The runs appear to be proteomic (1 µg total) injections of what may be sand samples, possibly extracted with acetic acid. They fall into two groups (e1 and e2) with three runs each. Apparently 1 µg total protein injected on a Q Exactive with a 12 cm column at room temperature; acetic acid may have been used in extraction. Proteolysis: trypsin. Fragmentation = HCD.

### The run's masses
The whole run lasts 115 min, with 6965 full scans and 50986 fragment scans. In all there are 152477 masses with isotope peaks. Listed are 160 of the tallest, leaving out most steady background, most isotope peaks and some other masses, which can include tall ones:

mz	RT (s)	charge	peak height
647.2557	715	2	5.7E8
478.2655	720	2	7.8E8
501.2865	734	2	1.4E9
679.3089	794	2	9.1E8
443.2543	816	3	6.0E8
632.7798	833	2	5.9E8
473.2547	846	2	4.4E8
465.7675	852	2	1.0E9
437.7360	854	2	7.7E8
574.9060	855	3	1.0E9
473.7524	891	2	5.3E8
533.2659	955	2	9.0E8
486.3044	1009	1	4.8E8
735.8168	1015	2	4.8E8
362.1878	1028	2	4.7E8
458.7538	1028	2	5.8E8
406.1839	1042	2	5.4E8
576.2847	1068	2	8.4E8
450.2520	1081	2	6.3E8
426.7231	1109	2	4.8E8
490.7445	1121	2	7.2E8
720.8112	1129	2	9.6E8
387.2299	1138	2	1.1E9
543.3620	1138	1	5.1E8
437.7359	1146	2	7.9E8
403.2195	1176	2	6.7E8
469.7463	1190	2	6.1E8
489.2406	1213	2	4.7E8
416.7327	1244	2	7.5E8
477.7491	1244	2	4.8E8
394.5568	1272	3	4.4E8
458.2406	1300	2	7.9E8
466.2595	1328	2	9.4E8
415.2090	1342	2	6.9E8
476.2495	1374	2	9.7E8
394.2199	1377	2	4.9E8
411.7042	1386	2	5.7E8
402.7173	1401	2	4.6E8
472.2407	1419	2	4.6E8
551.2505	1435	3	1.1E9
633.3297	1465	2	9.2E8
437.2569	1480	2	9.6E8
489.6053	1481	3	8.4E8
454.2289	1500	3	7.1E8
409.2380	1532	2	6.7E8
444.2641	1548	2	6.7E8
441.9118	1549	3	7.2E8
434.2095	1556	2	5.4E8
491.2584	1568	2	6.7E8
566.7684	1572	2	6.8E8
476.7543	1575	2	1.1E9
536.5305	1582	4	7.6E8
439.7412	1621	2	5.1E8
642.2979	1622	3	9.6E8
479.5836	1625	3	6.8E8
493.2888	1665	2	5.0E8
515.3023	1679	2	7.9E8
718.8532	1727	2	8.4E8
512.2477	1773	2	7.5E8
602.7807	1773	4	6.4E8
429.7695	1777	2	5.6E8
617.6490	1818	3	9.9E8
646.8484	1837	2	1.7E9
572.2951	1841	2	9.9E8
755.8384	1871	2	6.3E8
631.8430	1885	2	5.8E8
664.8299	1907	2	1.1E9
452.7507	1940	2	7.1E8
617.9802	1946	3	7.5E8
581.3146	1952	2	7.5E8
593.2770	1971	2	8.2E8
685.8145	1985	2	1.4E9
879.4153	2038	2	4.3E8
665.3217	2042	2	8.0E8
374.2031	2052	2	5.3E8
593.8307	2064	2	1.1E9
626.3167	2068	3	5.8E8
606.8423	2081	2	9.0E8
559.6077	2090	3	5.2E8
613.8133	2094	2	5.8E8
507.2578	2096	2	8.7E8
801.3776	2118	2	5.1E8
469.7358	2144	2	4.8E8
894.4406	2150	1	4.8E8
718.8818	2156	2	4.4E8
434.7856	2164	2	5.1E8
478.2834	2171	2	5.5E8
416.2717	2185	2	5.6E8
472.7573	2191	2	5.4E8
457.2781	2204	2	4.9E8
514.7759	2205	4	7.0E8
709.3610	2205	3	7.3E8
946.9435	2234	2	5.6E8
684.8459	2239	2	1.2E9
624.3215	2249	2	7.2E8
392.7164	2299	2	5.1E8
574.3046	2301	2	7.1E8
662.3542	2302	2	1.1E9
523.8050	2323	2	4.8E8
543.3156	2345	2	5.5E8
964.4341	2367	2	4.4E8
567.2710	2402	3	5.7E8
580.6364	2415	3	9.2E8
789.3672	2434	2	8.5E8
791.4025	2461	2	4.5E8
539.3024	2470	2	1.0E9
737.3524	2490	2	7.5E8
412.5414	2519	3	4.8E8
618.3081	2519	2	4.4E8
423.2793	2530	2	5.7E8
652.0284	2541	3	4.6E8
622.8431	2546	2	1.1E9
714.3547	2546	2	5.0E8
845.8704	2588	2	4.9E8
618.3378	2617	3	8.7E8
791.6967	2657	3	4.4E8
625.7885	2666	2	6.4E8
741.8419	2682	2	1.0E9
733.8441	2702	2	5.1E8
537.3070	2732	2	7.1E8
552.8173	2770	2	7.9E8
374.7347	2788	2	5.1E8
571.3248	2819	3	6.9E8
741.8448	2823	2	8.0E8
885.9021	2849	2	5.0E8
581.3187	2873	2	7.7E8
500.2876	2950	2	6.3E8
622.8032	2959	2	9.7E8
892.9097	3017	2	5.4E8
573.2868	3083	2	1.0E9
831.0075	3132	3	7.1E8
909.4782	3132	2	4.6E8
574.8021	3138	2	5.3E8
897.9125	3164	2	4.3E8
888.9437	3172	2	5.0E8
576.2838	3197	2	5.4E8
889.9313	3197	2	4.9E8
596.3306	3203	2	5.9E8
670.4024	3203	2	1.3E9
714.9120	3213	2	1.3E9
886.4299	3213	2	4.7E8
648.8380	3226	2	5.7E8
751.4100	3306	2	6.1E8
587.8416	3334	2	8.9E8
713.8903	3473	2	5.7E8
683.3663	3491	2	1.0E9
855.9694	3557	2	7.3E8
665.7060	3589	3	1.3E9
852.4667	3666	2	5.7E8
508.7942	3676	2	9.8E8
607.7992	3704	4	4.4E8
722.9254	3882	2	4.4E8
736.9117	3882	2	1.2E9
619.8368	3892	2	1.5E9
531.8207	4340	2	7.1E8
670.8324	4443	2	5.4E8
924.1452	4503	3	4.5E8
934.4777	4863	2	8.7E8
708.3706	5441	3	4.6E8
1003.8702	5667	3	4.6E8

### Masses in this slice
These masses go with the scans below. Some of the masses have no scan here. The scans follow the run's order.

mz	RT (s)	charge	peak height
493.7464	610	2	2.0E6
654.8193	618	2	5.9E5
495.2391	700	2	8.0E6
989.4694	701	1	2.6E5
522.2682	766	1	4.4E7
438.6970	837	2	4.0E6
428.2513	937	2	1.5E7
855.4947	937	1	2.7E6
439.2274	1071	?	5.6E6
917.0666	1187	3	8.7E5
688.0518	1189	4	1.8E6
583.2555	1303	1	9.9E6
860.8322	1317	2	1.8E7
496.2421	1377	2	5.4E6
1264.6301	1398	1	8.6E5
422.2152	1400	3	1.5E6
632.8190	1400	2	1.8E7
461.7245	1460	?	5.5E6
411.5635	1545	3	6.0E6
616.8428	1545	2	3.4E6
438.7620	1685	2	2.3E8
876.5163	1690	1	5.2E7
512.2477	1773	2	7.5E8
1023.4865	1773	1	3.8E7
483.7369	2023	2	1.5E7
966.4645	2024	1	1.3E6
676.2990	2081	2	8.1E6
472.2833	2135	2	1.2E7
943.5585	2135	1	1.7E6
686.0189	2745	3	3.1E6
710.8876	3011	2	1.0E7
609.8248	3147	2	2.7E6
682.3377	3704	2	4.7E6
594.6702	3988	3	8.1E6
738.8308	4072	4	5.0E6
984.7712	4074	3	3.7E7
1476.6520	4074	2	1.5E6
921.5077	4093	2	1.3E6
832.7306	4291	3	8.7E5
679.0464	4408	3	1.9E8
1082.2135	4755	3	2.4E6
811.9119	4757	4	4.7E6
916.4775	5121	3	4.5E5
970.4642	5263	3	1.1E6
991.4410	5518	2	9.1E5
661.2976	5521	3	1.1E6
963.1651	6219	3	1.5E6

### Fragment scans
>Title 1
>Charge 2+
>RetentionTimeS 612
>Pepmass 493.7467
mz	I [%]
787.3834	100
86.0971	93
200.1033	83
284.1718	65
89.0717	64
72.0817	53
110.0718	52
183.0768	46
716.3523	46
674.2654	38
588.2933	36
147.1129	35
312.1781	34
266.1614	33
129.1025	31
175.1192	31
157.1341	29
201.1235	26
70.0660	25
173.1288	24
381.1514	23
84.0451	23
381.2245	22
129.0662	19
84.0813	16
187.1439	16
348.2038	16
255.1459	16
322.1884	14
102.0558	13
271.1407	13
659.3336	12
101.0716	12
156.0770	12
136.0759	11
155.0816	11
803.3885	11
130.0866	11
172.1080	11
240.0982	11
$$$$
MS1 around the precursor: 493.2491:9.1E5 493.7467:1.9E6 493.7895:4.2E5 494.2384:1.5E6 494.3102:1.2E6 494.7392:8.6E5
Annotation: y9 787.3834; b2 200.1033; b2-17 183.0768; y8 716.3523; y6 588.2933; y1 175.1192; P immonium 70.0660; Q-17 immonium 84.0451; y2-17 255.1459; b3 271.1407; y7 659.3336; Q immonium 101.0716; a2 172.1080
Best match: AQAGAGGMAPR
ID confidence: very strong, 99%

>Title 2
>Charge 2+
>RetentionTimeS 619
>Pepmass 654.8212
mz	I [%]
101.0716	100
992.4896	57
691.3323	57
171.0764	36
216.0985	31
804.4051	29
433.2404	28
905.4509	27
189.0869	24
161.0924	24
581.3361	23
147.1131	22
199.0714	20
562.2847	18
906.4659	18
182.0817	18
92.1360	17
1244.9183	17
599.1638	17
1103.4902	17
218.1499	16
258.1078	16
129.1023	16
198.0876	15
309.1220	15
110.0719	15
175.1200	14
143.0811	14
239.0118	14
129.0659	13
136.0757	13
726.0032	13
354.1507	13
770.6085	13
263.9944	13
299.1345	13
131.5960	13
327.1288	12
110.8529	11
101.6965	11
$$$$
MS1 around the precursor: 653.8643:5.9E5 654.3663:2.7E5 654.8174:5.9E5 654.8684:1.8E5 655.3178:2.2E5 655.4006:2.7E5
Annotation: Q immonium 101.0716; y9 992.4896; y6 691.3323; b2-18 171.0764; internal SQ 216.0985; y7 804.4051; y4 433.2404; y8 905.4509; b2 189.0869; a2 161.0924; y1 147.1131; y5 562.2847; y2 218.1499; y1-18 129.1023; internal SQ-18 198.0876; b3-18 299.1345
Best match: TSQSTIEESQAK
ID confidence: very strong, 99%

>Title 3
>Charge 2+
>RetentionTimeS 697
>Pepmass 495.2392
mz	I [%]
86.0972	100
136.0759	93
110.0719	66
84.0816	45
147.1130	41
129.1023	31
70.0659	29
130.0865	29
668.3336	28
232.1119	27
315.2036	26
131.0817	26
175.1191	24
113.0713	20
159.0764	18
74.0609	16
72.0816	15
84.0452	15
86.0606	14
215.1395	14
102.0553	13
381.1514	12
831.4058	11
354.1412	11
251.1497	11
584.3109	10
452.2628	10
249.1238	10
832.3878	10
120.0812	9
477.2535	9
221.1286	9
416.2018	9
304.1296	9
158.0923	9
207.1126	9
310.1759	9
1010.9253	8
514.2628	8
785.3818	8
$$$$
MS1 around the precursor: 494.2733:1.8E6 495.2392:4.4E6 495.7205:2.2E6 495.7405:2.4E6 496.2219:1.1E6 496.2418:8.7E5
Annotation: Y immonium 136.0759; H immonium 110.0719; K-17 immonium 84.0816; y1 147.1130; y1-18 129.1023; P immonium 70.0659; y1-17 130.0865; y6 668.3336; y3 315.2036; a2 131.0817; b2 159.0764; T immonium 74.0609; E-18 immonium 84.0452; E immonium 102.0553; y7 831.4058; internal SEH 354.1412; y4 452.2628; y7^2+ 416.2018; b3-18 304.1296
Best match: GTYSEHPAK
ID confidence: very strong, 99%

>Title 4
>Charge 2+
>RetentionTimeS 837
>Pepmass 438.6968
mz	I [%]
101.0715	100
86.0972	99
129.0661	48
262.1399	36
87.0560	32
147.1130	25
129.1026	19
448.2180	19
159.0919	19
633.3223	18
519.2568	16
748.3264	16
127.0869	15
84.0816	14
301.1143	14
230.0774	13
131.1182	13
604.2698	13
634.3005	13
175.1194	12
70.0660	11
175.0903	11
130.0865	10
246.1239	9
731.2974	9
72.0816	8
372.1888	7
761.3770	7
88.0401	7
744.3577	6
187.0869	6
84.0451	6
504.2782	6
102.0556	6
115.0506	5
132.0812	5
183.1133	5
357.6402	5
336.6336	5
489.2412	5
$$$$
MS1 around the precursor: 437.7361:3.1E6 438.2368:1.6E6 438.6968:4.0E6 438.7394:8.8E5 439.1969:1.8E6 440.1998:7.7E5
Annotation: a2 101.0715; b2 129.0661; y2 262.1399; N immonium 87.0560; y1 147.1130; y1-18 129.1026; y3 448.2180; W immonium 159.0919; y4 519.2568; y6 748.3264; K-17 immonium 84.0816; internal AND 301.1143; internal ND 230.0774; y1-17 130.0865; y6-17 731.2974; D immonium 88.0401
Best match: GANDAWDK
ID confidence: very strong, 99%

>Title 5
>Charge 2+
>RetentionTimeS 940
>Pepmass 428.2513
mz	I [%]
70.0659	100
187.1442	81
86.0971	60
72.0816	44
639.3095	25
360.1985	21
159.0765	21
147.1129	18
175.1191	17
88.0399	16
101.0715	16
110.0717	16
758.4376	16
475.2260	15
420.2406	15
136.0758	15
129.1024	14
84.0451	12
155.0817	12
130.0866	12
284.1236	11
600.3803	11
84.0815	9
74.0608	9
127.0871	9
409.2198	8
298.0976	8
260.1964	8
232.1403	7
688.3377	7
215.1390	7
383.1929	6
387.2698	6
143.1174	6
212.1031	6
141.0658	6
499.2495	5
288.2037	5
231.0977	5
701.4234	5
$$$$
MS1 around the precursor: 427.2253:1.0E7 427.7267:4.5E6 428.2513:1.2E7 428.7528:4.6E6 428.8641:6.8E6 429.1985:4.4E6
Annotation: P immonium 70.0659; L/I immonium 86.0971; V immonium 72.0816; y1 147.1129; y8 758.4376; y1-18 129.1024; E-18 immonium 84.0451; b2 155.0817; y1-17 130.0866; b3 284.1236; K-17 immonium 84.0815; a2 127.0871; y2 260.1964; b4 383.1929; y7 701.4234
Best match: PGEVAAAIK
ID confidence: very strong, 99%

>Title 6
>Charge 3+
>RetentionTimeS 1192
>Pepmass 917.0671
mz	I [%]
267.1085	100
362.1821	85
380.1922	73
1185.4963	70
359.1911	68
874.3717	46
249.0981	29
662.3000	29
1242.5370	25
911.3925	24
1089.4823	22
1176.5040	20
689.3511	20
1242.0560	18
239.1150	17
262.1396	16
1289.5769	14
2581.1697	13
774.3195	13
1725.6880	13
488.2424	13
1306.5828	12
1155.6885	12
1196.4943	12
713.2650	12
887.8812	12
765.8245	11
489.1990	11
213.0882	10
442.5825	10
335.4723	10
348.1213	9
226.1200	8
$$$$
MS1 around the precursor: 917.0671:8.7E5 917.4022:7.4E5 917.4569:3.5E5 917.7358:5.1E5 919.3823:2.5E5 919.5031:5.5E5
Annotation: b2 267.1085; b3-18 362.1821; b3 380.1922; y22^2+ 1185.4963; y3 359.1911; y8 874.3717; b2-18 249.0981; y6 662.3000; p-17^3+ 911.3925; y10 1089.4823; y22-18^2+ 1176.5040; y23^2+ 1242.0560; a2 239.1150; y2 262.1396; y12 1289.5769; b14^2+ 774.3195; y4 488.2424; y24^2+ 1306.5828; b16^2+ 887.8812; internal PD 213.0882; internal PQ 226.1200
Best match: HEIPQEENDSGHSSINTPDSSEPDK
ID confidence: very strong, 99%

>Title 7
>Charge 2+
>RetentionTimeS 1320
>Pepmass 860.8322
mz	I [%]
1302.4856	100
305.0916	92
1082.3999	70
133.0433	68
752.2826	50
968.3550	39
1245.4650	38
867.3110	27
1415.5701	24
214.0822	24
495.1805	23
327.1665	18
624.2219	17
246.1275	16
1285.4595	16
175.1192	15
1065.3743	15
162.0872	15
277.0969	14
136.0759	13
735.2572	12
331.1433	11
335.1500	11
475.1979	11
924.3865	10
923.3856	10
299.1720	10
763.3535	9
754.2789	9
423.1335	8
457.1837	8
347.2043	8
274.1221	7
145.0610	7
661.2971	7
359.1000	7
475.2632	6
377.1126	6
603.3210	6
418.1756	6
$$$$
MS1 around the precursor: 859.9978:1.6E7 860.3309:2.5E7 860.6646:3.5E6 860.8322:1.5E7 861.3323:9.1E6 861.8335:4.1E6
Annotation: y10 1302.4856; b3 305.0916; y8 1082.3999; C(cam) immonium 133.0433; y5 752.2826; y7 968.3550; y9 1245.4650; y6 867.3110; y11 1415.5701; y3 495.1805; y4 624.2219; internal C(cam)L-28 246.1275; y10-17 1285.4595; y1 175.1192; y8-17 1065.3743; a3 277.0969; Y immonium 136.0759; y5-17 735.2572; internal GC(cam)L 331.1433; y2 335.1500; b5 475.1979; b5-18 457.1837; internal C(cam)L 274.1221; b2 145.0610; b4 418.1756
Best match: SGC(cam)LGYNTDQEC(cam)C(cam)R selected as M+1
ID confidence: very strong, 99%

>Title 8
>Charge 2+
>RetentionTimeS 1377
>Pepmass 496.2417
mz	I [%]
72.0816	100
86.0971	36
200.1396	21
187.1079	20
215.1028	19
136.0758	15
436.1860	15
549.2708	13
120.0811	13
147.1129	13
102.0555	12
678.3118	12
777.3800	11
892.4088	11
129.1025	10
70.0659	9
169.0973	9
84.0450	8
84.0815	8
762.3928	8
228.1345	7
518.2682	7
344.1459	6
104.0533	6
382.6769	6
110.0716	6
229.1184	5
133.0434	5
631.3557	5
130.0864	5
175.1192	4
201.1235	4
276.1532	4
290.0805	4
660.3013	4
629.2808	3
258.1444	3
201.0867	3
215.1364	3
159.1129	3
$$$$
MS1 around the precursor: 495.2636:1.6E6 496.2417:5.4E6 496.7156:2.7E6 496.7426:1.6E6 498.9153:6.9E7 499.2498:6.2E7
Annotation: V immonium 72.0816; L/I immonium 86.0971; a2 187.1079; b2 215.1028; y3 436.1860; y4 549.2708; y1 147.1129; E immonium 102.0555; y5 678.3118; y6 777.3800; y7 892.4088; y1-18 129.1025; E-18 immonium 84.0450; K-17 immonium 84.0815; internal DVE 344.1459; internal VE 229.1184; C(cam) immonium 133.0434; y1-17 130.0864; internal VE-28 201.1235; y2 276.1532; internal C(cam)E 290.0805; y5-18 660.3013; y2-18 258.1444
Best match: VDVEIC(cam)EK
ID confidence: very strong, 99%

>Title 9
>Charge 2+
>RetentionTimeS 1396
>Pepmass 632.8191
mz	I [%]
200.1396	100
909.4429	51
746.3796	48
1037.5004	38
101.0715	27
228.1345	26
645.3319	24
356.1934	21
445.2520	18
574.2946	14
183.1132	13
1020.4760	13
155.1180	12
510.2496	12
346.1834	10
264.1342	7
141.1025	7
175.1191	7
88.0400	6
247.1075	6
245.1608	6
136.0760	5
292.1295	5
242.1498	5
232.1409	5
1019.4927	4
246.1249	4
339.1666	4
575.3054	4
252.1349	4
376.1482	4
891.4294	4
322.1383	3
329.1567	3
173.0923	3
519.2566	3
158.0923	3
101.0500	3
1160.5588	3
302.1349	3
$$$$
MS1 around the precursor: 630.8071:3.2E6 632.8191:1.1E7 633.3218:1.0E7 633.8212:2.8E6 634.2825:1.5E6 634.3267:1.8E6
Annotation: a2 200.1396; y8 909.4429; y7 746.3796; y9 1037.5004; Q immonium 101.0715; b2 228.1345; y6 645.3319; b3 356.1934; y4 445.2520; y5 574.2946; y9-17 1020.4760; y9-18^2+ 510.2496; y3 346.1834; internal QY-28 264.1342; y1 175.1191; Y immonium 136.0760; internal QY 292.1295; internal IQ 242.1498; y2 232.1409; y9-18 1019.4927; b3-17 339.1666; y8-18 891.4294; y3-17 329.1567; internal TA 173.0923; b4 519.2566; y1-17 158.0923; internal TAE 302.1349
Best match: NIQYTAEVNGR
ID confidence: very strong, 99%

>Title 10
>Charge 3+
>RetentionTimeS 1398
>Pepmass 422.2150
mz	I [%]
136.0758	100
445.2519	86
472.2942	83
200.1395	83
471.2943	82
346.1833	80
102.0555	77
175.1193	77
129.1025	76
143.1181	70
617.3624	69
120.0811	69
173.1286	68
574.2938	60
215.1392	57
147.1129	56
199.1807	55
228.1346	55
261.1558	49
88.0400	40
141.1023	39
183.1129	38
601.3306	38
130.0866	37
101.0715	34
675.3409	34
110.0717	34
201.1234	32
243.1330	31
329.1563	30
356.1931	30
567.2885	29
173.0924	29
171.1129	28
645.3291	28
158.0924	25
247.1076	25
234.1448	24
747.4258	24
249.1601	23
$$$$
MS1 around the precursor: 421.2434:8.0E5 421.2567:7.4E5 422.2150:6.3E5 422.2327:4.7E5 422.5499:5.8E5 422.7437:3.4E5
The same neutral mass as scan 9, at another charge and at about the same time. Recurring here: scan 9's b2, b3, y1, y3, y4, y5 and y6.
Annotation: Y immonium 136.0758; y4 445.2519; a2 200.1395; y3 346.1833; E immonium 102.0555; y1 175.1193; y5 574.2938; b2 228.1346; Q immonium 101.0715; y3-17 329.1563; b3 356.1931; y10-17^2+ 567.2885; y6 645.3291; y1-17 158.0924
Best match: NIQYTAEVNGR
ID confidence: very strong, 99%

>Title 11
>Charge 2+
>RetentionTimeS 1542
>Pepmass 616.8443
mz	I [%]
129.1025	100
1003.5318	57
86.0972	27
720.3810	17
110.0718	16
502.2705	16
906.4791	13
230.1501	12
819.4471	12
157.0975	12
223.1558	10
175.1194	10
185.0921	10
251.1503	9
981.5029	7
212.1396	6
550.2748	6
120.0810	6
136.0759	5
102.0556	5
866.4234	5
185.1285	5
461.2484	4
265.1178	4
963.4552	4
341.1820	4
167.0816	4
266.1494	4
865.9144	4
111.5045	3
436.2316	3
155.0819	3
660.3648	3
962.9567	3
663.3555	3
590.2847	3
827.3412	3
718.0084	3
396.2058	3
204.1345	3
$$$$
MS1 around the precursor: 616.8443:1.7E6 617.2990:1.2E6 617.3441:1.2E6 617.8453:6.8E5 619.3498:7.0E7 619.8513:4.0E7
Annotation: internal VG-28 129.1025; y10 1003.5318; L/I immonium 86.0972; y7 720.3810; y10^2+ 502.2705; y9 906.4791; b2 230.1501; y8 819.4471; internal VG 157.0975; y1 175.1194; internal PS 185.0921; b2-18 212.1396; y5 550.2748; F immonium 120.0810; internal PSVG 341.1820; internal PS-18 167.0816; y4 436.2316; y6 663.3555
Best match: TKPSVGINGFGR
ID confidence: very strong, 99%

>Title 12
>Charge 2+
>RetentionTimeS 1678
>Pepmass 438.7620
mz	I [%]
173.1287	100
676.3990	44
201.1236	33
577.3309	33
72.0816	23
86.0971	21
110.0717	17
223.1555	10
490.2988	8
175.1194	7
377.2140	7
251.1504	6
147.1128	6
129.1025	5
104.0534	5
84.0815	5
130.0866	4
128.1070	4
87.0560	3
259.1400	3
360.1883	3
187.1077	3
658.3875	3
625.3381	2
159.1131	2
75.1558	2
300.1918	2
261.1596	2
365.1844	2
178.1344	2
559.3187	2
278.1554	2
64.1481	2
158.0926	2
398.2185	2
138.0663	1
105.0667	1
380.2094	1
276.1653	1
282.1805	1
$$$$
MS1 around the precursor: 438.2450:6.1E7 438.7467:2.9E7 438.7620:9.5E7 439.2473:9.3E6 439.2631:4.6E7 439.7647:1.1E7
Annotation: a2 173.1287; y6 676.3990; b2 201.1236; y5 577.3309; V immonium 72.0816; L/I immonium 86.0971; y4 490.2988; y1 175.1194; y3 377.2140; y2-17 259.1400; y3-17 360.1883; internal VS 187.1077; y6-18 658.3875; internal VS-28 159.1131; b3 300.1918; y5-18 559.3187; y1-17 158.0926; y2 276.1653; b3-18 282.1805
Best match: SIVSLTTR
ID confidence: very strong, 99%

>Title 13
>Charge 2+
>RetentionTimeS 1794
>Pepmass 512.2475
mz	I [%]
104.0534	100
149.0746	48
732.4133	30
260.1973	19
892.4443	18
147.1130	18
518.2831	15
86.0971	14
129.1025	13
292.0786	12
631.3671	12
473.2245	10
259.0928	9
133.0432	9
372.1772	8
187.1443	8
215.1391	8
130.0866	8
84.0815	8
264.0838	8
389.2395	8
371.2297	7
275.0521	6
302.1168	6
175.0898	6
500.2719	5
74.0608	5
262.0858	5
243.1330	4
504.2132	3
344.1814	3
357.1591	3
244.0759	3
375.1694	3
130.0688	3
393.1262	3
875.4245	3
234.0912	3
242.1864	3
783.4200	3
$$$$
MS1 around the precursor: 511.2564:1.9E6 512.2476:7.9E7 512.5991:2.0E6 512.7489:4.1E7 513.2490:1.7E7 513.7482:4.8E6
Annotation: M immonium 104.0534; y6 732.4133; y2 260.1973; y7 892.4443; y1 147.1130; y4 518.2831; L/I immonium 86.0971; y1-18 129.1025; b2 292.0786; y5 631.3671; internal TIEE 473.2245; internal EE 259.0928; C(cam) immonium 133.0432; internal IEE 372.1772; internal TI-28 187.1443; internal TI 215.1391; y1-17 130.0866; K-17 immonium 84.0815; a2 264.0838; y3 389.2395; y3-18 371.2297; y4-18 500.2719; T immonium 74.0608; internal C(cam)T 262.0858; internal IE 243.1330; internal C(cam)TIE 504.2132; internal TIE 344.1814; internal C(cam)TI-18 357.1591; internal C(cam)T-18 244.0759; internal C(cam)TI 375.1694; b3 393.1262; y7-17 875.4245; internal C(cam)T-28 234.0912; y2-18 242.1864
Best match: MC(cam)TIEELK
ID confidence: very strong, 99%

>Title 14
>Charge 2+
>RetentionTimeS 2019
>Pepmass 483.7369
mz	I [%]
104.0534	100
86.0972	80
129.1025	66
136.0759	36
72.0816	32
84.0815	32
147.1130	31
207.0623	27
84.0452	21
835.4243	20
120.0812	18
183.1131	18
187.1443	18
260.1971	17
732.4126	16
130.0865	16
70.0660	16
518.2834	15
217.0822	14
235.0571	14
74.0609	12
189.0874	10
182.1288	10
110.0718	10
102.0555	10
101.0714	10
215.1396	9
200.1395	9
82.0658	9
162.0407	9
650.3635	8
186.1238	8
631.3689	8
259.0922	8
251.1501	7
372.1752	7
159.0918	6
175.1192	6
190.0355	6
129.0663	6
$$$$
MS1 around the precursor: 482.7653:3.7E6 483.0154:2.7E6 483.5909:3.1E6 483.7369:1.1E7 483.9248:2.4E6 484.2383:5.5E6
Compared with scan 13, this peptide measures about 57.02 Da lighter. The peaks in common include that scan's y1, y2, y4, y5 and y6. Moved by the same mass: scan 13's b2 to 235.0571, y7 to 835.4243.
Annotation: M immonium 104.0534; L/I immonium 86.0972; y1-18 129.1025; K-17 immonium 84.0815; y1 147.1130; a2 207.0623; E-18 immonium 84.0452; y7 835.4243; internal TI-28 187.1443; y2 260.1971; y6 732.4126; y1-17 130.0865; y4 518.2834; b2 235.0571; T immonium 74.0609; E immonium 102.0555; internal TI 215.1396; y5 631.3689; internal EE 259.0922; internal IEE 372.1752
Best match: MCTIEELK
ID confidence: very strong, 99%

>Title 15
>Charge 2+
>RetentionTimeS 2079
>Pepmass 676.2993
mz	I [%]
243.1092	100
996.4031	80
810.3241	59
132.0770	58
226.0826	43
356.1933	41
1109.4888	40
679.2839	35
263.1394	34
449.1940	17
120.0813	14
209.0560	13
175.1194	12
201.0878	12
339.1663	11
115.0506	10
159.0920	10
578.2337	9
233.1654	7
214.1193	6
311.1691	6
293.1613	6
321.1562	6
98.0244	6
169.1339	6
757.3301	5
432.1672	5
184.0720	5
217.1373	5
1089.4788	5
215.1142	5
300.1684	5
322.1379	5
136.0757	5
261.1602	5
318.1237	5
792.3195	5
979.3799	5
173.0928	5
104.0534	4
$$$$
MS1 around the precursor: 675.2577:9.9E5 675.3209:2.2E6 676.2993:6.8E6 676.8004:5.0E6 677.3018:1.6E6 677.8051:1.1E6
Annotation: b2 243.1092; y7 996.4031; y6 810.3241; b2-17 226.0826; b3 356.1933; y8 1109.4888; y5 679.2839; y3 449.1940; y1 175.1194; b3-17 339.1663; W immonium 159.0920; y4 578.2337; b6-17 757.3301; y3-17 432.1672; a2 215.1142; internal LW 300.1684; y2-17 318.1237; y6-18 792.3195; y7-17 979.3799; M immonium 104.0534
Best match: NQLWMTENC(cam)R
ID confidence: very strong, 99%

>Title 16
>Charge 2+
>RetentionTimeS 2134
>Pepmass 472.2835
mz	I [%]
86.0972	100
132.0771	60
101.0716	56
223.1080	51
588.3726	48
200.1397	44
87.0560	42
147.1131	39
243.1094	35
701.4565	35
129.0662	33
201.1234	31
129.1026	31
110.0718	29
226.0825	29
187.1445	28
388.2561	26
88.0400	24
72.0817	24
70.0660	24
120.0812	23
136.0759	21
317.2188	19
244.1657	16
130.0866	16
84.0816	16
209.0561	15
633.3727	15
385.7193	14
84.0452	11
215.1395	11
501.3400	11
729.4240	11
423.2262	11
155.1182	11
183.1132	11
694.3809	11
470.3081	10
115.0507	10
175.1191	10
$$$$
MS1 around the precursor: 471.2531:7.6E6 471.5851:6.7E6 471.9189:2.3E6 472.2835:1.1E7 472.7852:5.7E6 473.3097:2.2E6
Annotation: L/I immonium 86.0972; Q immonium 101.0716; y6 588.3726; a1 87.0560; y1 147.1131; b2 243.1094; y7 701.4565; y1-18 129.1026; b2-17 226.0825; y4 388.2561; y3 317.2188; y1-17 130.0866; K-17 immonium 84.0816; Q-17 immonium 84.0452; y5 501.3400
Best match: NQLSLAGLK
ID confidence: very strong, 99%

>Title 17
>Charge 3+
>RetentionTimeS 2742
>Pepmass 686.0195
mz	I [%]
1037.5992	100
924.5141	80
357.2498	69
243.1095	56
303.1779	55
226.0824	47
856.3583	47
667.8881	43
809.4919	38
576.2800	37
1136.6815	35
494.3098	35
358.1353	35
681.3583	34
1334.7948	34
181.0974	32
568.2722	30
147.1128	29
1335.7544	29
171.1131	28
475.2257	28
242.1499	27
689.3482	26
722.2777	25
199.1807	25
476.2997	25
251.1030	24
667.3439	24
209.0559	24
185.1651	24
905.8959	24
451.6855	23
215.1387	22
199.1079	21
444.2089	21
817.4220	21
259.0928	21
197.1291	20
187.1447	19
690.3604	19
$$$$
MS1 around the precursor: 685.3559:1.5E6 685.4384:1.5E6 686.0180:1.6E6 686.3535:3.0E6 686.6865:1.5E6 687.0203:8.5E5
Annotation: y9 1037.5992; y8 924.5141; y3 357.2498; b2 243.1095; b2-17 226.0824; y12^2+ 667.8881; y7 809.4919; y10 1136.6815; y4 494.3098; b3 358.1353; internal PT-18 181.0974; y1 147.1128; internal PT-28 171.1131; b6 722.2777; y4-18 476.2997; internal YS 251.1030; internal TL 215.1387; internal PT 199.1079; internal TL-18 197.1291; internal TL-28 187.1447
Best match: NQDYSNPTVIDTTLHPLK
ID confidence: very strong, 99%

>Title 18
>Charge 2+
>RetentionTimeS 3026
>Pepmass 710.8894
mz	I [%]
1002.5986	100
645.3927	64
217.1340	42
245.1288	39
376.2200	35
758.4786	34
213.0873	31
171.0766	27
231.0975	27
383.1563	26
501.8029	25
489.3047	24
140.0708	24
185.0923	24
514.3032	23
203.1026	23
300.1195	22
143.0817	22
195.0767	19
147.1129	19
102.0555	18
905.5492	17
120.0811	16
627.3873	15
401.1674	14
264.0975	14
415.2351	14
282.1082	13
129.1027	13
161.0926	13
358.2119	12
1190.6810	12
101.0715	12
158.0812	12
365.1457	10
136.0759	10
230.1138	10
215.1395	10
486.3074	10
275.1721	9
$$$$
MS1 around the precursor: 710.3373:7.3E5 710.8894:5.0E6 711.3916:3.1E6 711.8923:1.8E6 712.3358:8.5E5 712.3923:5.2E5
Annotation: y9 1002.5986; y6 645.3927; internal PF-28 217.1340; internal PF 245.1288; y3 376.2200; y7 758.4786; b2-18 213.0873; b2 231.0975; y9^2+ 501.8029; y4 489.3047; internal PFIGV 514.3032; a2 203.1026; b3-18 300.1195; y1 147.1129; a1 102.0555; y8 905.5492; F immonium 120.0811; y6-18 627.3873; b4-18 401.1674; internal PFIG 415.2351; y1-18 129.1027; y3-18 358.2119; y11 1190.6810; Q immonium 101.0715; internal TQ 230.1138; internal IT 215.1395; y2 275.1721
Best match: ETSTPFIGVITQK
ID confidence: very strong, 99%

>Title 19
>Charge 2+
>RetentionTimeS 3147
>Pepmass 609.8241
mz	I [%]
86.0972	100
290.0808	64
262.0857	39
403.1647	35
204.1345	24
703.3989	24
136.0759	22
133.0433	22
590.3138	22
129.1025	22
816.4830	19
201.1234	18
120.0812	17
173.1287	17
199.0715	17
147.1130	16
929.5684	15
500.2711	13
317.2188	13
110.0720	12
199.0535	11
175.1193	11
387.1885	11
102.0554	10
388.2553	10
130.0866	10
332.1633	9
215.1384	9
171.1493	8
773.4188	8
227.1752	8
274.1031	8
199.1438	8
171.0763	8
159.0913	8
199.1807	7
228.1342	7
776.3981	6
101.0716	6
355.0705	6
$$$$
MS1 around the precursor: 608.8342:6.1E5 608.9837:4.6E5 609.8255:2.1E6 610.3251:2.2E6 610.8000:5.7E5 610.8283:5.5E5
Annotation: L/I immonium 86.0972; b2 290.0808; a2 262.0857; b3 403.1647; y2 204.1345; y7 703.3989; a1 133.0433; y6 590.3138; y1-18 129.1025; y8 816.4830; internal LS 201.1234; internal LS-28 173.1287; y1 147.1130; y9 929.5684; y3 317.2188; internal LSDA 387.1885; E immonium 102.0554; y4 388.2553; y1-17 130.0866; internal LL 227.1752; internal SDA 274.1031; internal LL-28 199.1807
Best match: C(cam)ELLLSDALGK
ID confidence: very strong, 99%

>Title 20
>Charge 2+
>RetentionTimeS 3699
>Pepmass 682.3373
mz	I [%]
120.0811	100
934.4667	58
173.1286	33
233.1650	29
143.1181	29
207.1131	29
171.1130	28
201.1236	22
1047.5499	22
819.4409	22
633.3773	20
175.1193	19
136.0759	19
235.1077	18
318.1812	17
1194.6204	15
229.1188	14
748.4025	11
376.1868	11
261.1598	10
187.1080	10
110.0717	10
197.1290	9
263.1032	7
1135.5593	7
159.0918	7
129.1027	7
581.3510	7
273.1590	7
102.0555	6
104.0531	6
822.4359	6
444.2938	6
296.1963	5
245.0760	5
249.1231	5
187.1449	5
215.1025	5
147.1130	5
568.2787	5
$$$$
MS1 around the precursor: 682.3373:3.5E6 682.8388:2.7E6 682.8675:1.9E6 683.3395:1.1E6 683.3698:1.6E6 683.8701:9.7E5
Annotation: F immonium 120.0811; a2 201.1236; y1 175.1193; Y immonium 136.0759; b2 229.1188; b3 376.1868; H immonium 110.0717; y9 1135.5593; y5 581.3510; E immonium 102.0555; y4 444.2938; y9^2+ 568.2787
Best match: VEFDYEHGLVR
ID confidence: moderate, 80%
Next best: other, very weak, 20%

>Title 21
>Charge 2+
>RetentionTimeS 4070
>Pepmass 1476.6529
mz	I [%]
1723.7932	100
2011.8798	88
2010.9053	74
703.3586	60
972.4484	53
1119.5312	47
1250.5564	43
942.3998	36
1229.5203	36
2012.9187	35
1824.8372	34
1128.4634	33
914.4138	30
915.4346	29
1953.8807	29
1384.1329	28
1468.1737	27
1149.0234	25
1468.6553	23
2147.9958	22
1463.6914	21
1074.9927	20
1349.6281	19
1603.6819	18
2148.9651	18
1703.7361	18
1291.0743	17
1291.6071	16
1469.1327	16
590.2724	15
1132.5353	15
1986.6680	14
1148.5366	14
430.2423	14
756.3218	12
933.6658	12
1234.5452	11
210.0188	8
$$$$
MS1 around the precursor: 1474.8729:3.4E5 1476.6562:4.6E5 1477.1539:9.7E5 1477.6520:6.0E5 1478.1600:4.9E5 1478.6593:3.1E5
Annotation: y15 1723.7932; y18 2010.9053; y6 703.3586; y9 972.4484; y10 1119.5312; y11 1250.5564; b9 942.3998; b12 1229.5203; y16 1824.8372; b11 1128.4634; y8 915.4346; y17 1953.8807; y19 2147.9958; y13 1463.6914; y12 1349.6281; b15 1603.6819; y5 590.2724; y4 430.2423
Best match: ADADLGDFHGETPYNVMFGPDIC(cam)GPTR
ID confidence: very strong, 99%

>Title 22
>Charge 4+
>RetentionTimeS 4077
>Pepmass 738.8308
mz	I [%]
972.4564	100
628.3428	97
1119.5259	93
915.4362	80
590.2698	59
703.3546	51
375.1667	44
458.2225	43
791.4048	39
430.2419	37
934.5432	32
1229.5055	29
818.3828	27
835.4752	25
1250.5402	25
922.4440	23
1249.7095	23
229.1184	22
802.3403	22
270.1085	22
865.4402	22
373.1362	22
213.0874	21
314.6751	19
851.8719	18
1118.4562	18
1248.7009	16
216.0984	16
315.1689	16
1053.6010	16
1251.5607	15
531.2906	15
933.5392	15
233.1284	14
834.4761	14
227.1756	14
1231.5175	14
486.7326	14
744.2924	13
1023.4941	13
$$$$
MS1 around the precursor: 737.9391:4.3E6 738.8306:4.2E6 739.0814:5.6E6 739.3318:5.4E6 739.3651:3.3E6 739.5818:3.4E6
Same neutral mass as scan 21, at another charge and at about the same time. Shared peaks include scan 21's b12, y4, y5, y6, y8, y9 and y10.
Annotation: y9 972.4564; y10 1119.5259; y8 915.4362; y5 590.2698; y6 703.3546; internal PYN 375.1667; y8^2+ 458.2225; y4 430.2419; b12 1229.5055; y7 818.3828; b15^2+ 802.3403; internal GPD 270.1085; b4 373.1362; internal PD 213.0874; b16^2+ 851.8719; y9^2+ 486.7326
Best match: ADADLGDFHGETPYNVMFGPDIC(cam)GPTR
ID confidence: strong, 90%
Probably co-isolated: DLYANTVLSGGTTMYPGIADR (3+), giving b2 229.1184; y5 531.2906; y6 628.3428; y7 791.4048; y8 922.4440; y9 1023.4941

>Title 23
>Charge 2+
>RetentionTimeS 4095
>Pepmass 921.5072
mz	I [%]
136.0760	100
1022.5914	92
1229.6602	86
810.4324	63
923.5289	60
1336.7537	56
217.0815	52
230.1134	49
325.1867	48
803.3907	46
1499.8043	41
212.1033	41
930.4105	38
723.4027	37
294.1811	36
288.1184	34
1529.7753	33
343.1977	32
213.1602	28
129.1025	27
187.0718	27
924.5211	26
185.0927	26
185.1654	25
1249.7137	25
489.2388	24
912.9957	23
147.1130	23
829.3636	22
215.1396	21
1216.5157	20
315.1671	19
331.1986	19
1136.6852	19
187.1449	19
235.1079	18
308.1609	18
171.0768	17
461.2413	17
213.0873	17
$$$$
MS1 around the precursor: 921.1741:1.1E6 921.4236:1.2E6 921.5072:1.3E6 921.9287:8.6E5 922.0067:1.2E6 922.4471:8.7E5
Annotation: Y immonium 136.0760; y10 1022.5914; y8 810.4324; y9 923.5289; y13 1336.7537; b2 230.1134; b3-18 325.1867; b7-17 803.3907; y14 1499.8043; b2-18 212.1033; y7 723.4027; y2 294.1811; b3 343.1977; internal IV 213.1602; y1-18 129.1025; internal IV-28 185.1654; y12 1249.7137; b4-17 489.2388; p-17^2+ 912.9957; y1 147.1130; internal TL 215.1396; internal SNI 315.1671; internal TL-28 187.1449; b2-17 213.0873
Best match: QTLYSNIVLSGGTTLFK
ID confidence: very strong, 99%

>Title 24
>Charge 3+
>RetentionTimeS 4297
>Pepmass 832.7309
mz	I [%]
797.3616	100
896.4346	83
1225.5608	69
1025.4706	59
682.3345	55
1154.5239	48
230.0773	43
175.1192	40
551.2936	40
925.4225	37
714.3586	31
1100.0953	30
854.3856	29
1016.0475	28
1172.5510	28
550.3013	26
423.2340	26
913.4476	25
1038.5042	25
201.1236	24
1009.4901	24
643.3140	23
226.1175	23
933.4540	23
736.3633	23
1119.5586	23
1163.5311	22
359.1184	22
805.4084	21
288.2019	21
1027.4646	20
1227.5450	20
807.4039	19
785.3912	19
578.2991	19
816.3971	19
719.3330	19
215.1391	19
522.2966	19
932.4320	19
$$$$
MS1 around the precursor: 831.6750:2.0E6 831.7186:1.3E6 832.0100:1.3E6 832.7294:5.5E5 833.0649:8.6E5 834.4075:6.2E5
Annotation: y6 797.3616; y7 896.4346; y10 1225.5608; y8 1025.4706; y5 682.3345; y9 1154.5239; y1 175.1192; y4 551.2936; b12 1172.5510; internal PAGPQV 550.3013; y3 423.2340; b11 1009.4901; internal PQ 226.1175; b8 736.3633; b9 807.4039; b8-17 719.3330
Best match: GEPAGPQVATTYVAEEVDMQFTR
ID confidence: very strong, 99%

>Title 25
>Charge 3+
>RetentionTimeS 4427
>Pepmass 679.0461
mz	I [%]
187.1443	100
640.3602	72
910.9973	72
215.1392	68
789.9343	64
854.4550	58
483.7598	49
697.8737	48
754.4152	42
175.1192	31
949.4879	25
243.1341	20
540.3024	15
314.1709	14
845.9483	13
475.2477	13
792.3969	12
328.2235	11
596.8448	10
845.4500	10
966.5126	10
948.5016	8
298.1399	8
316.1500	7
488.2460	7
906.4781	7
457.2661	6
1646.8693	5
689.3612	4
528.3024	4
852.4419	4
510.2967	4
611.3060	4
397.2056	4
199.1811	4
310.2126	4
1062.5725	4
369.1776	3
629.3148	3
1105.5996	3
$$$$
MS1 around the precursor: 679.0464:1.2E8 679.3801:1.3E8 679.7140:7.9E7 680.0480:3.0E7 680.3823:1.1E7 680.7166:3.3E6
Annotation: nothing assigned
Best match: no confident match

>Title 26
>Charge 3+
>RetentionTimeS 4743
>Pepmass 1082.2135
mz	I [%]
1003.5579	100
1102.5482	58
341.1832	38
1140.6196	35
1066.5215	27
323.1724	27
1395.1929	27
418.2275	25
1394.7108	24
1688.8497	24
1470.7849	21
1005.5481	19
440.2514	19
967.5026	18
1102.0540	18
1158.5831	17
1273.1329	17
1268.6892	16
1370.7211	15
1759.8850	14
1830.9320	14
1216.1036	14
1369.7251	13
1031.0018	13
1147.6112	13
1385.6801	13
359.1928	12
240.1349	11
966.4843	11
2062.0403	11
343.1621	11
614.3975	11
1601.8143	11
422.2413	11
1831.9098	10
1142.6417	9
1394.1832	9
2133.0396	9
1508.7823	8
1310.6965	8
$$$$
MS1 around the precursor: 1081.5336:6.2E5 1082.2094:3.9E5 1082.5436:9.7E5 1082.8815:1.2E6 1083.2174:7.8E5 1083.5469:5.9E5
Annotation: y9 1003.5579; b4-18 341.1832; y10 1140.6196; y20^2+ 1066.5215; y15 1688.8497; y13 1470.7849; b5-18 440.2514; y21^2+ 1102.0540; y22^2+ 1158.5831; y24^2+ 1273.1329; y11 1268.6892; y12 isotope 1370.7211; y16 1759.8850; y17 1830.9320; y12 1369.7251; y19^2+ 1031.0018; y26-17^2+ 1385.6801; b4 359.1928; b3-18 240.1349; y18^2+ 966.4843; internal LDN 343.1621; y6 614.3975; y14 1601.8143; y26^2+ 1394.1832
Best match: GVTTVELDNLAAETAASMTTQHPEYALLAAR
ID confidence: very strong, 99%

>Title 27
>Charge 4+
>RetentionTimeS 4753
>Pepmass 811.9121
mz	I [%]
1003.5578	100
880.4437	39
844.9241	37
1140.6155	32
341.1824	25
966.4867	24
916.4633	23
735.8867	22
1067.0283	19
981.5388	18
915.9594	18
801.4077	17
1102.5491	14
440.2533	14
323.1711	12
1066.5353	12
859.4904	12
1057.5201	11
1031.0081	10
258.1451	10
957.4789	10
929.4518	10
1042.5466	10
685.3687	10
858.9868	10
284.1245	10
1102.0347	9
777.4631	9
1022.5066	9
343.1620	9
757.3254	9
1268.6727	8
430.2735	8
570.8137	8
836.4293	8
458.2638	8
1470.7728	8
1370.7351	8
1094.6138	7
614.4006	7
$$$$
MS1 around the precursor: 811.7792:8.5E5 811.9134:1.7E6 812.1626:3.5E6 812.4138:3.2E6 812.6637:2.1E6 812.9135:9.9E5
Same neutral mass as scan 26, in a different charge state and at about the same time. The peaks in common include scan 26's y9, y10, y11, y13, y18^2+, y19^2+, y20^2+ and y21^2+.
Annotation: y9 1003.5578; y16^2+ 880.4437; y15^2+ 844.9241; y10 1140.6155; b4-18 341.1824; y18^2+ 966.4867; y17^2+ isotope 916.4633; y13^2+ 735.8867; y20^2+ isotope 1067.0283; y17^2+ 915.9594; y14^2+ 801.4077; b5-18 440.2533; y20^2+ 1066.5353; y20-18^2+ 1057.5201; y19^2+ 1031.0081; b3 258.1451; y18-18^2+ 957.4789; b9 929.4518; b10 1042.5466; y12^2+ 685.3687; y21^2+ 1102.0347; y7 777.4631; y19-17^2+ 1022.5066; internal LDN 343.1620; y11 1268.6727; y4 430.2735; y10^2+ 570.8137; b5 458.2638; y13 1470.7728; y6 614.4006
Best match: GVTTVELDNLAAETAASMTTQHPEYALLAAR
ID confidence: very strong, 99%

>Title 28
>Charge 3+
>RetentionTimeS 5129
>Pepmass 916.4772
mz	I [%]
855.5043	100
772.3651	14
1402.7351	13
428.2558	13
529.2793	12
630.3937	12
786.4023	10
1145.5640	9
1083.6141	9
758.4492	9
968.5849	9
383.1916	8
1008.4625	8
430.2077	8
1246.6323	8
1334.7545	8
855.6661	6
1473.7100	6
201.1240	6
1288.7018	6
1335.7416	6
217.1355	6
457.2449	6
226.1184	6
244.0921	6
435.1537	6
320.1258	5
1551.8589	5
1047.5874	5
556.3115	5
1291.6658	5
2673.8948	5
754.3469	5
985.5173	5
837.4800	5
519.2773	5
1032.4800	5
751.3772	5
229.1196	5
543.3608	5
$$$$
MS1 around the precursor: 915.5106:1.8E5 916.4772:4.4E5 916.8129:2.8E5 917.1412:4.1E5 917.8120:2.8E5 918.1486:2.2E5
Annotation: y8 855.5043; b8 772.3651; y13 1402.7351; y8^2+ 428.2558; internal PFGQV 529.2793; y6 630.3937; b11 1145.5640; y10 1083.6141; y7 758.4492; y9 968.5849; internal PFGQ 430.2077; internal TV 201.1240; internal PQ 226.1184; b3 244.0921; internal DGFD 435.1537; internal DGF 320.1258; b8-18 754.3469; b10 1032.4800; internal DI 229.1196; y5 543.3608
Best match: DGAPFGQVPYLTVDGFDIPQSAAIIR
ID confidence: strong, 90%

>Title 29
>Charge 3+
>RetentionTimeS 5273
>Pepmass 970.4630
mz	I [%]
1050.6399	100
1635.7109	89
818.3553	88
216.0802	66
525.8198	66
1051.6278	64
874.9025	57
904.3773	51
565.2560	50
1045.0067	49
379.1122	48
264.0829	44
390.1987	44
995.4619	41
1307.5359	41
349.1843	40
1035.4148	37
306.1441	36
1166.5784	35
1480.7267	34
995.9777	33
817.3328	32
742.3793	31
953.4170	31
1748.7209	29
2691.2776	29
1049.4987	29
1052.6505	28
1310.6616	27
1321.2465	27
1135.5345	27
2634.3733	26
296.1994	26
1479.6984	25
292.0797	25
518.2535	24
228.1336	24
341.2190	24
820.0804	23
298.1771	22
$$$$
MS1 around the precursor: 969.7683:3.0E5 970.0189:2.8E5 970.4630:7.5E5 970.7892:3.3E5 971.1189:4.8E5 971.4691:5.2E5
Annotation: y16 1635.7109; y16^2+ 818.3553; y17^2+ 874.9025; y8 904.3773; y5 565.2560; y20^2+ 1045.0067; b3 379.1122; a2 264.0829; y19^2+ 995.4619; y12 1307.5359; y3 349.1843; y9 1035.4148; b2 292.0797; internal VQ 228.1336; internal LVQ 341.2190
Best match: C(cam)MSSLELVQLIGTGLNSAMSHDTDSSR
ID confidence: strong, 90%

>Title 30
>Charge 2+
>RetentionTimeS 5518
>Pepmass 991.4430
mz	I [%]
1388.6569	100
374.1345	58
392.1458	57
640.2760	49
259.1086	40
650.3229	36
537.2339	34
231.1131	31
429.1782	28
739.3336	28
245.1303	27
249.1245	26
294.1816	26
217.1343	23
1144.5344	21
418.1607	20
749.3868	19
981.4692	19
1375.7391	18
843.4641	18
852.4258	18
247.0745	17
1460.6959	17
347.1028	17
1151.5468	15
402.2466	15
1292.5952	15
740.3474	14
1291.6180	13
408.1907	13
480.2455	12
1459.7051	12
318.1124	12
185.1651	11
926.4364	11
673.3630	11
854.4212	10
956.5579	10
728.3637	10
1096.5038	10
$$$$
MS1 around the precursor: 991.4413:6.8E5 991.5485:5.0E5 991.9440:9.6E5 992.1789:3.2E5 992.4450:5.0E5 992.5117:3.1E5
Annotation: y11 1388.6569; b3-18 374.1345; b3 392.1458; y5 640.2760; b2-18 259.1086; internal PFYEL 650.3229; internal PFYE 537.2339; internal PF 245.1303; a2 249.1245; y2 294.1816; internal PF-28 217.1343; y9 1144.5344; internal PFYELV 749.3868; y8 981.4692; y7 852.4258; internal DM 247.0745; y12 isotope 1460.6959; internal C(cam)AD 347.1028; internal PFY 408.1907; y4 480.2455; y12 1459.7051; internal DMA 318.1124
Best match: EFDMAPFYELVC(cam)ADFK
ID confidence: very strong, 99%

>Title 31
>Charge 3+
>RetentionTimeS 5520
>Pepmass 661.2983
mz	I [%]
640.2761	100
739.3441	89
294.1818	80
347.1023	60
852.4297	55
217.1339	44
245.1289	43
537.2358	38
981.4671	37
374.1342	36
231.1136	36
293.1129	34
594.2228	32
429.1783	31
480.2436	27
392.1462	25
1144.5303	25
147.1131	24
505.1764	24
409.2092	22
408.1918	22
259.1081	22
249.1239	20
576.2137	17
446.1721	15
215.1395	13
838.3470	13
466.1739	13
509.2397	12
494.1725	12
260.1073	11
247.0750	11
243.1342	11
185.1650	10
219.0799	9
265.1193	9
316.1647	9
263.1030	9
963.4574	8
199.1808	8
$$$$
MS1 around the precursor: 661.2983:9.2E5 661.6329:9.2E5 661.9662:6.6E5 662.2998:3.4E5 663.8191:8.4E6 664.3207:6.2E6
Same neutral mass as scan 30, at another charge and at about the same time. Shared peaks include scan 30's b3, y2, y4, y5, y7, y8 and y9.
Annotation: y5 640.2761; y6 739.3441; y2 294.1818; internal C(cam)AD 347.1023; y7 852.4297; internal PF-28 217.1339; internal PF 245.1289; internal PFYE 537.2358; y8 981.4671; b3-18 374.1342; internal YE 293.1129; b5 594.2228; y4 480.2436; b3 392.1462; y9 1144.5303; y1 147.1131; b4-18 505.1764; y3 409.2092; internal PFY 408.1918; b2-18 259.1081; a2 249.1239; b5-18 576.2137; internal VC(cam)AD 446.1721; internal EL-28 215.1395; b7 838.3470; internal C(cam)ADF 494.1725; internal VC(cam) 260.1073; internal DM 247.0750; internal EL 243.1342; internal DM-28 219.0799; internal YE-28 265.1193; internal APF 316.1647; internal FD 263.1030; y8-18 963.4574
Best match: EFDMAPFYELVC(cam)ADFK
ID confidence: very strong, 99%

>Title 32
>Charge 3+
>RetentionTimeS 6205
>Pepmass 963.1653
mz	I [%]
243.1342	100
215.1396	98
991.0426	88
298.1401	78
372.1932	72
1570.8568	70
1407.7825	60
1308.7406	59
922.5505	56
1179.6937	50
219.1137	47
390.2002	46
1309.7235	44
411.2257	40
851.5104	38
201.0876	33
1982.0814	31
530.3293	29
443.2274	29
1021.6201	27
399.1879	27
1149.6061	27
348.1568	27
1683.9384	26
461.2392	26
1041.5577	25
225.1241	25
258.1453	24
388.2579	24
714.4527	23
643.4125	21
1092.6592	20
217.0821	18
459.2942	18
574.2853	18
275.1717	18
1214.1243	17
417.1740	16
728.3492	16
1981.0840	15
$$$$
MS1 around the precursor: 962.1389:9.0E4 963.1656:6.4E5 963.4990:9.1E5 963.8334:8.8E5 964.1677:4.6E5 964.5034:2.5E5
Annotation: b2 243.1342; a2 215.1396; y19^2+ 991.0426; internal PAE 298.1401; b3-18 372.1932; y15 1570.8568; y14 1407.7825; y13 1308.7406; y9 922.5505; y12 1179.6937; internal FA 219.1137; b3 390.2002; internal PAEI 411.2257; y8 851.5104; internal AE 201.0876; y19 isotope 1982.0814; y5 530.3293; b4-18 443.2274; y10 1021.6201; internal ETPA 399.1879; y22^2+ 1149.6061; internal FAE 348.1568; y16 1683.9384; b4 461.2392; y20^2+ 1041.5577; b2-18 225.1241; y2-17 258.1453; y3 388.2579; y7 714.4527; y6 643.4125; y11 1092.6592; internal ES 217.0821; y4 459.2942; internal PAEIY 574.2853; y2 275.1717; y23^2+ 1214.1243; y19 1981.0840
Best match: ELFAESETPAEIYVESAVAHALAALQK
ID confidence: very strong, 99%

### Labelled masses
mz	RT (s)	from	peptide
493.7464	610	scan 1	AQAGAGGMAPR
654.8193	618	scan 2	TSQSTIEESQAK
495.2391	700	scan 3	GTYSEHPAK
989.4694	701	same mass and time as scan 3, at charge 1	GTYSEHPAK
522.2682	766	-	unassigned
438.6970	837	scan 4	GANDAWDK
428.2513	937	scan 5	PGEVAAAIK
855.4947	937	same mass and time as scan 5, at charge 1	PGEVAAAIK
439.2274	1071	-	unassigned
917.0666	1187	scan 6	HEIPQEENDSGHSSINTPDSSEPDK
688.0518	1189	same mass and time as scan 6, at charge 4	HEIPQEENDSGHSSINTPDSSEPDK
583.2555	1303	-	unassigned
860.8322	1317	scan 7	SGC(cam)LGYNTDQEC(cam)C(cam)R selected as M+1
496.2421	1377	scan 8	VDVEIC(cam)EK
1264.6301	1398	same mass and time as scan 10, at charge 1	NIQYTAEVNGR
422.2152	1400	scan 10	NIQYTAEVNGR
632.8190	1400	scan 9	NIQYTAEVNGR
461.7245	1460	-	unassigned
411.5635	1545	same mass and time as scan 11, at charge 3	TKPSVGINGFGR
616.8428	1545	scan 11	TKPSVGINGFGR
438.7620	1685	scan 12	SIVSLTTR
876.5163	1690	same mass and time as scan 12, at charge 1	SIVSLTTR
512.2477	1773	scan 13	MC(cam)TIEELK
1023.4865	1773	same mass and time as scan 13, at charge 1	MC(cam)TIEELK
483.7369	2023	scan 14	MCTIEELK
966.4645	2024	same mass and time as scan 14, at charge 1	MCTIEELK
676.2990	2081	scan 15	NQLWMTENC(cam)R
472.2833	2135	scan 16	NQLSLAGLK
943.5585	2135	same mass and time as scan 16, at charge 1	NQLSLAGLK
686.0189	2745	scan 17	NQDYSNPTVIDTTLHPLK
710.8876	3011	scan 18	ETSTPFIGVITQK
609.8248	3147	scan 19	C(cam)ELLLSDALGK
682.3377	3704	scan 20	VEFDYEHGLVR (uncertain)
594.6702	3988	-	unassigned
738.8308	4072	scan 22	ADADLGDFHGETPYNVMFGPDIC(cam)GPTR
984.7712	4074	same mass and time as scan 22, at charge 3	ADADLGDFHGETPYNVMFGPDIC(cam)GPTR
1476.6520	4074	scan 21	ADADLGDFHGETPYNVMFGPDIC(cam)GPTR
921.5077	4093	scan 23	QTLYSNIVLSGGTTLFK
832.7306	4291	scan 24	GEPAGPQVATTYVAEEVDMQFTR
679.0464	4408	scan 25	unassigned
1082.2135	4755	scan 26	GVTTVELDNLAAETAASMTTQHPEYALLAAR
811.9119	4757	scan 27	GVTTVELDNLAAETAASMTTQHPEYALLAAR
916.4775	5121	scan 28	DGAPFGQVPYLTVDGFDIPQSAAIIR
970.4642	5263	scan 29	C(cam)MSSLELVQLIGTGLNSAMSHDTDSSR
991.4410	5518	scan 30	EFDMAPFYELVC(cam)ADFK
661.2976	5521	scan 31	EFDMAPFYELVC(cam)ADFK
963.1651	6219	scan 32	ELFAESETPAEIYVESAVAHALAALQK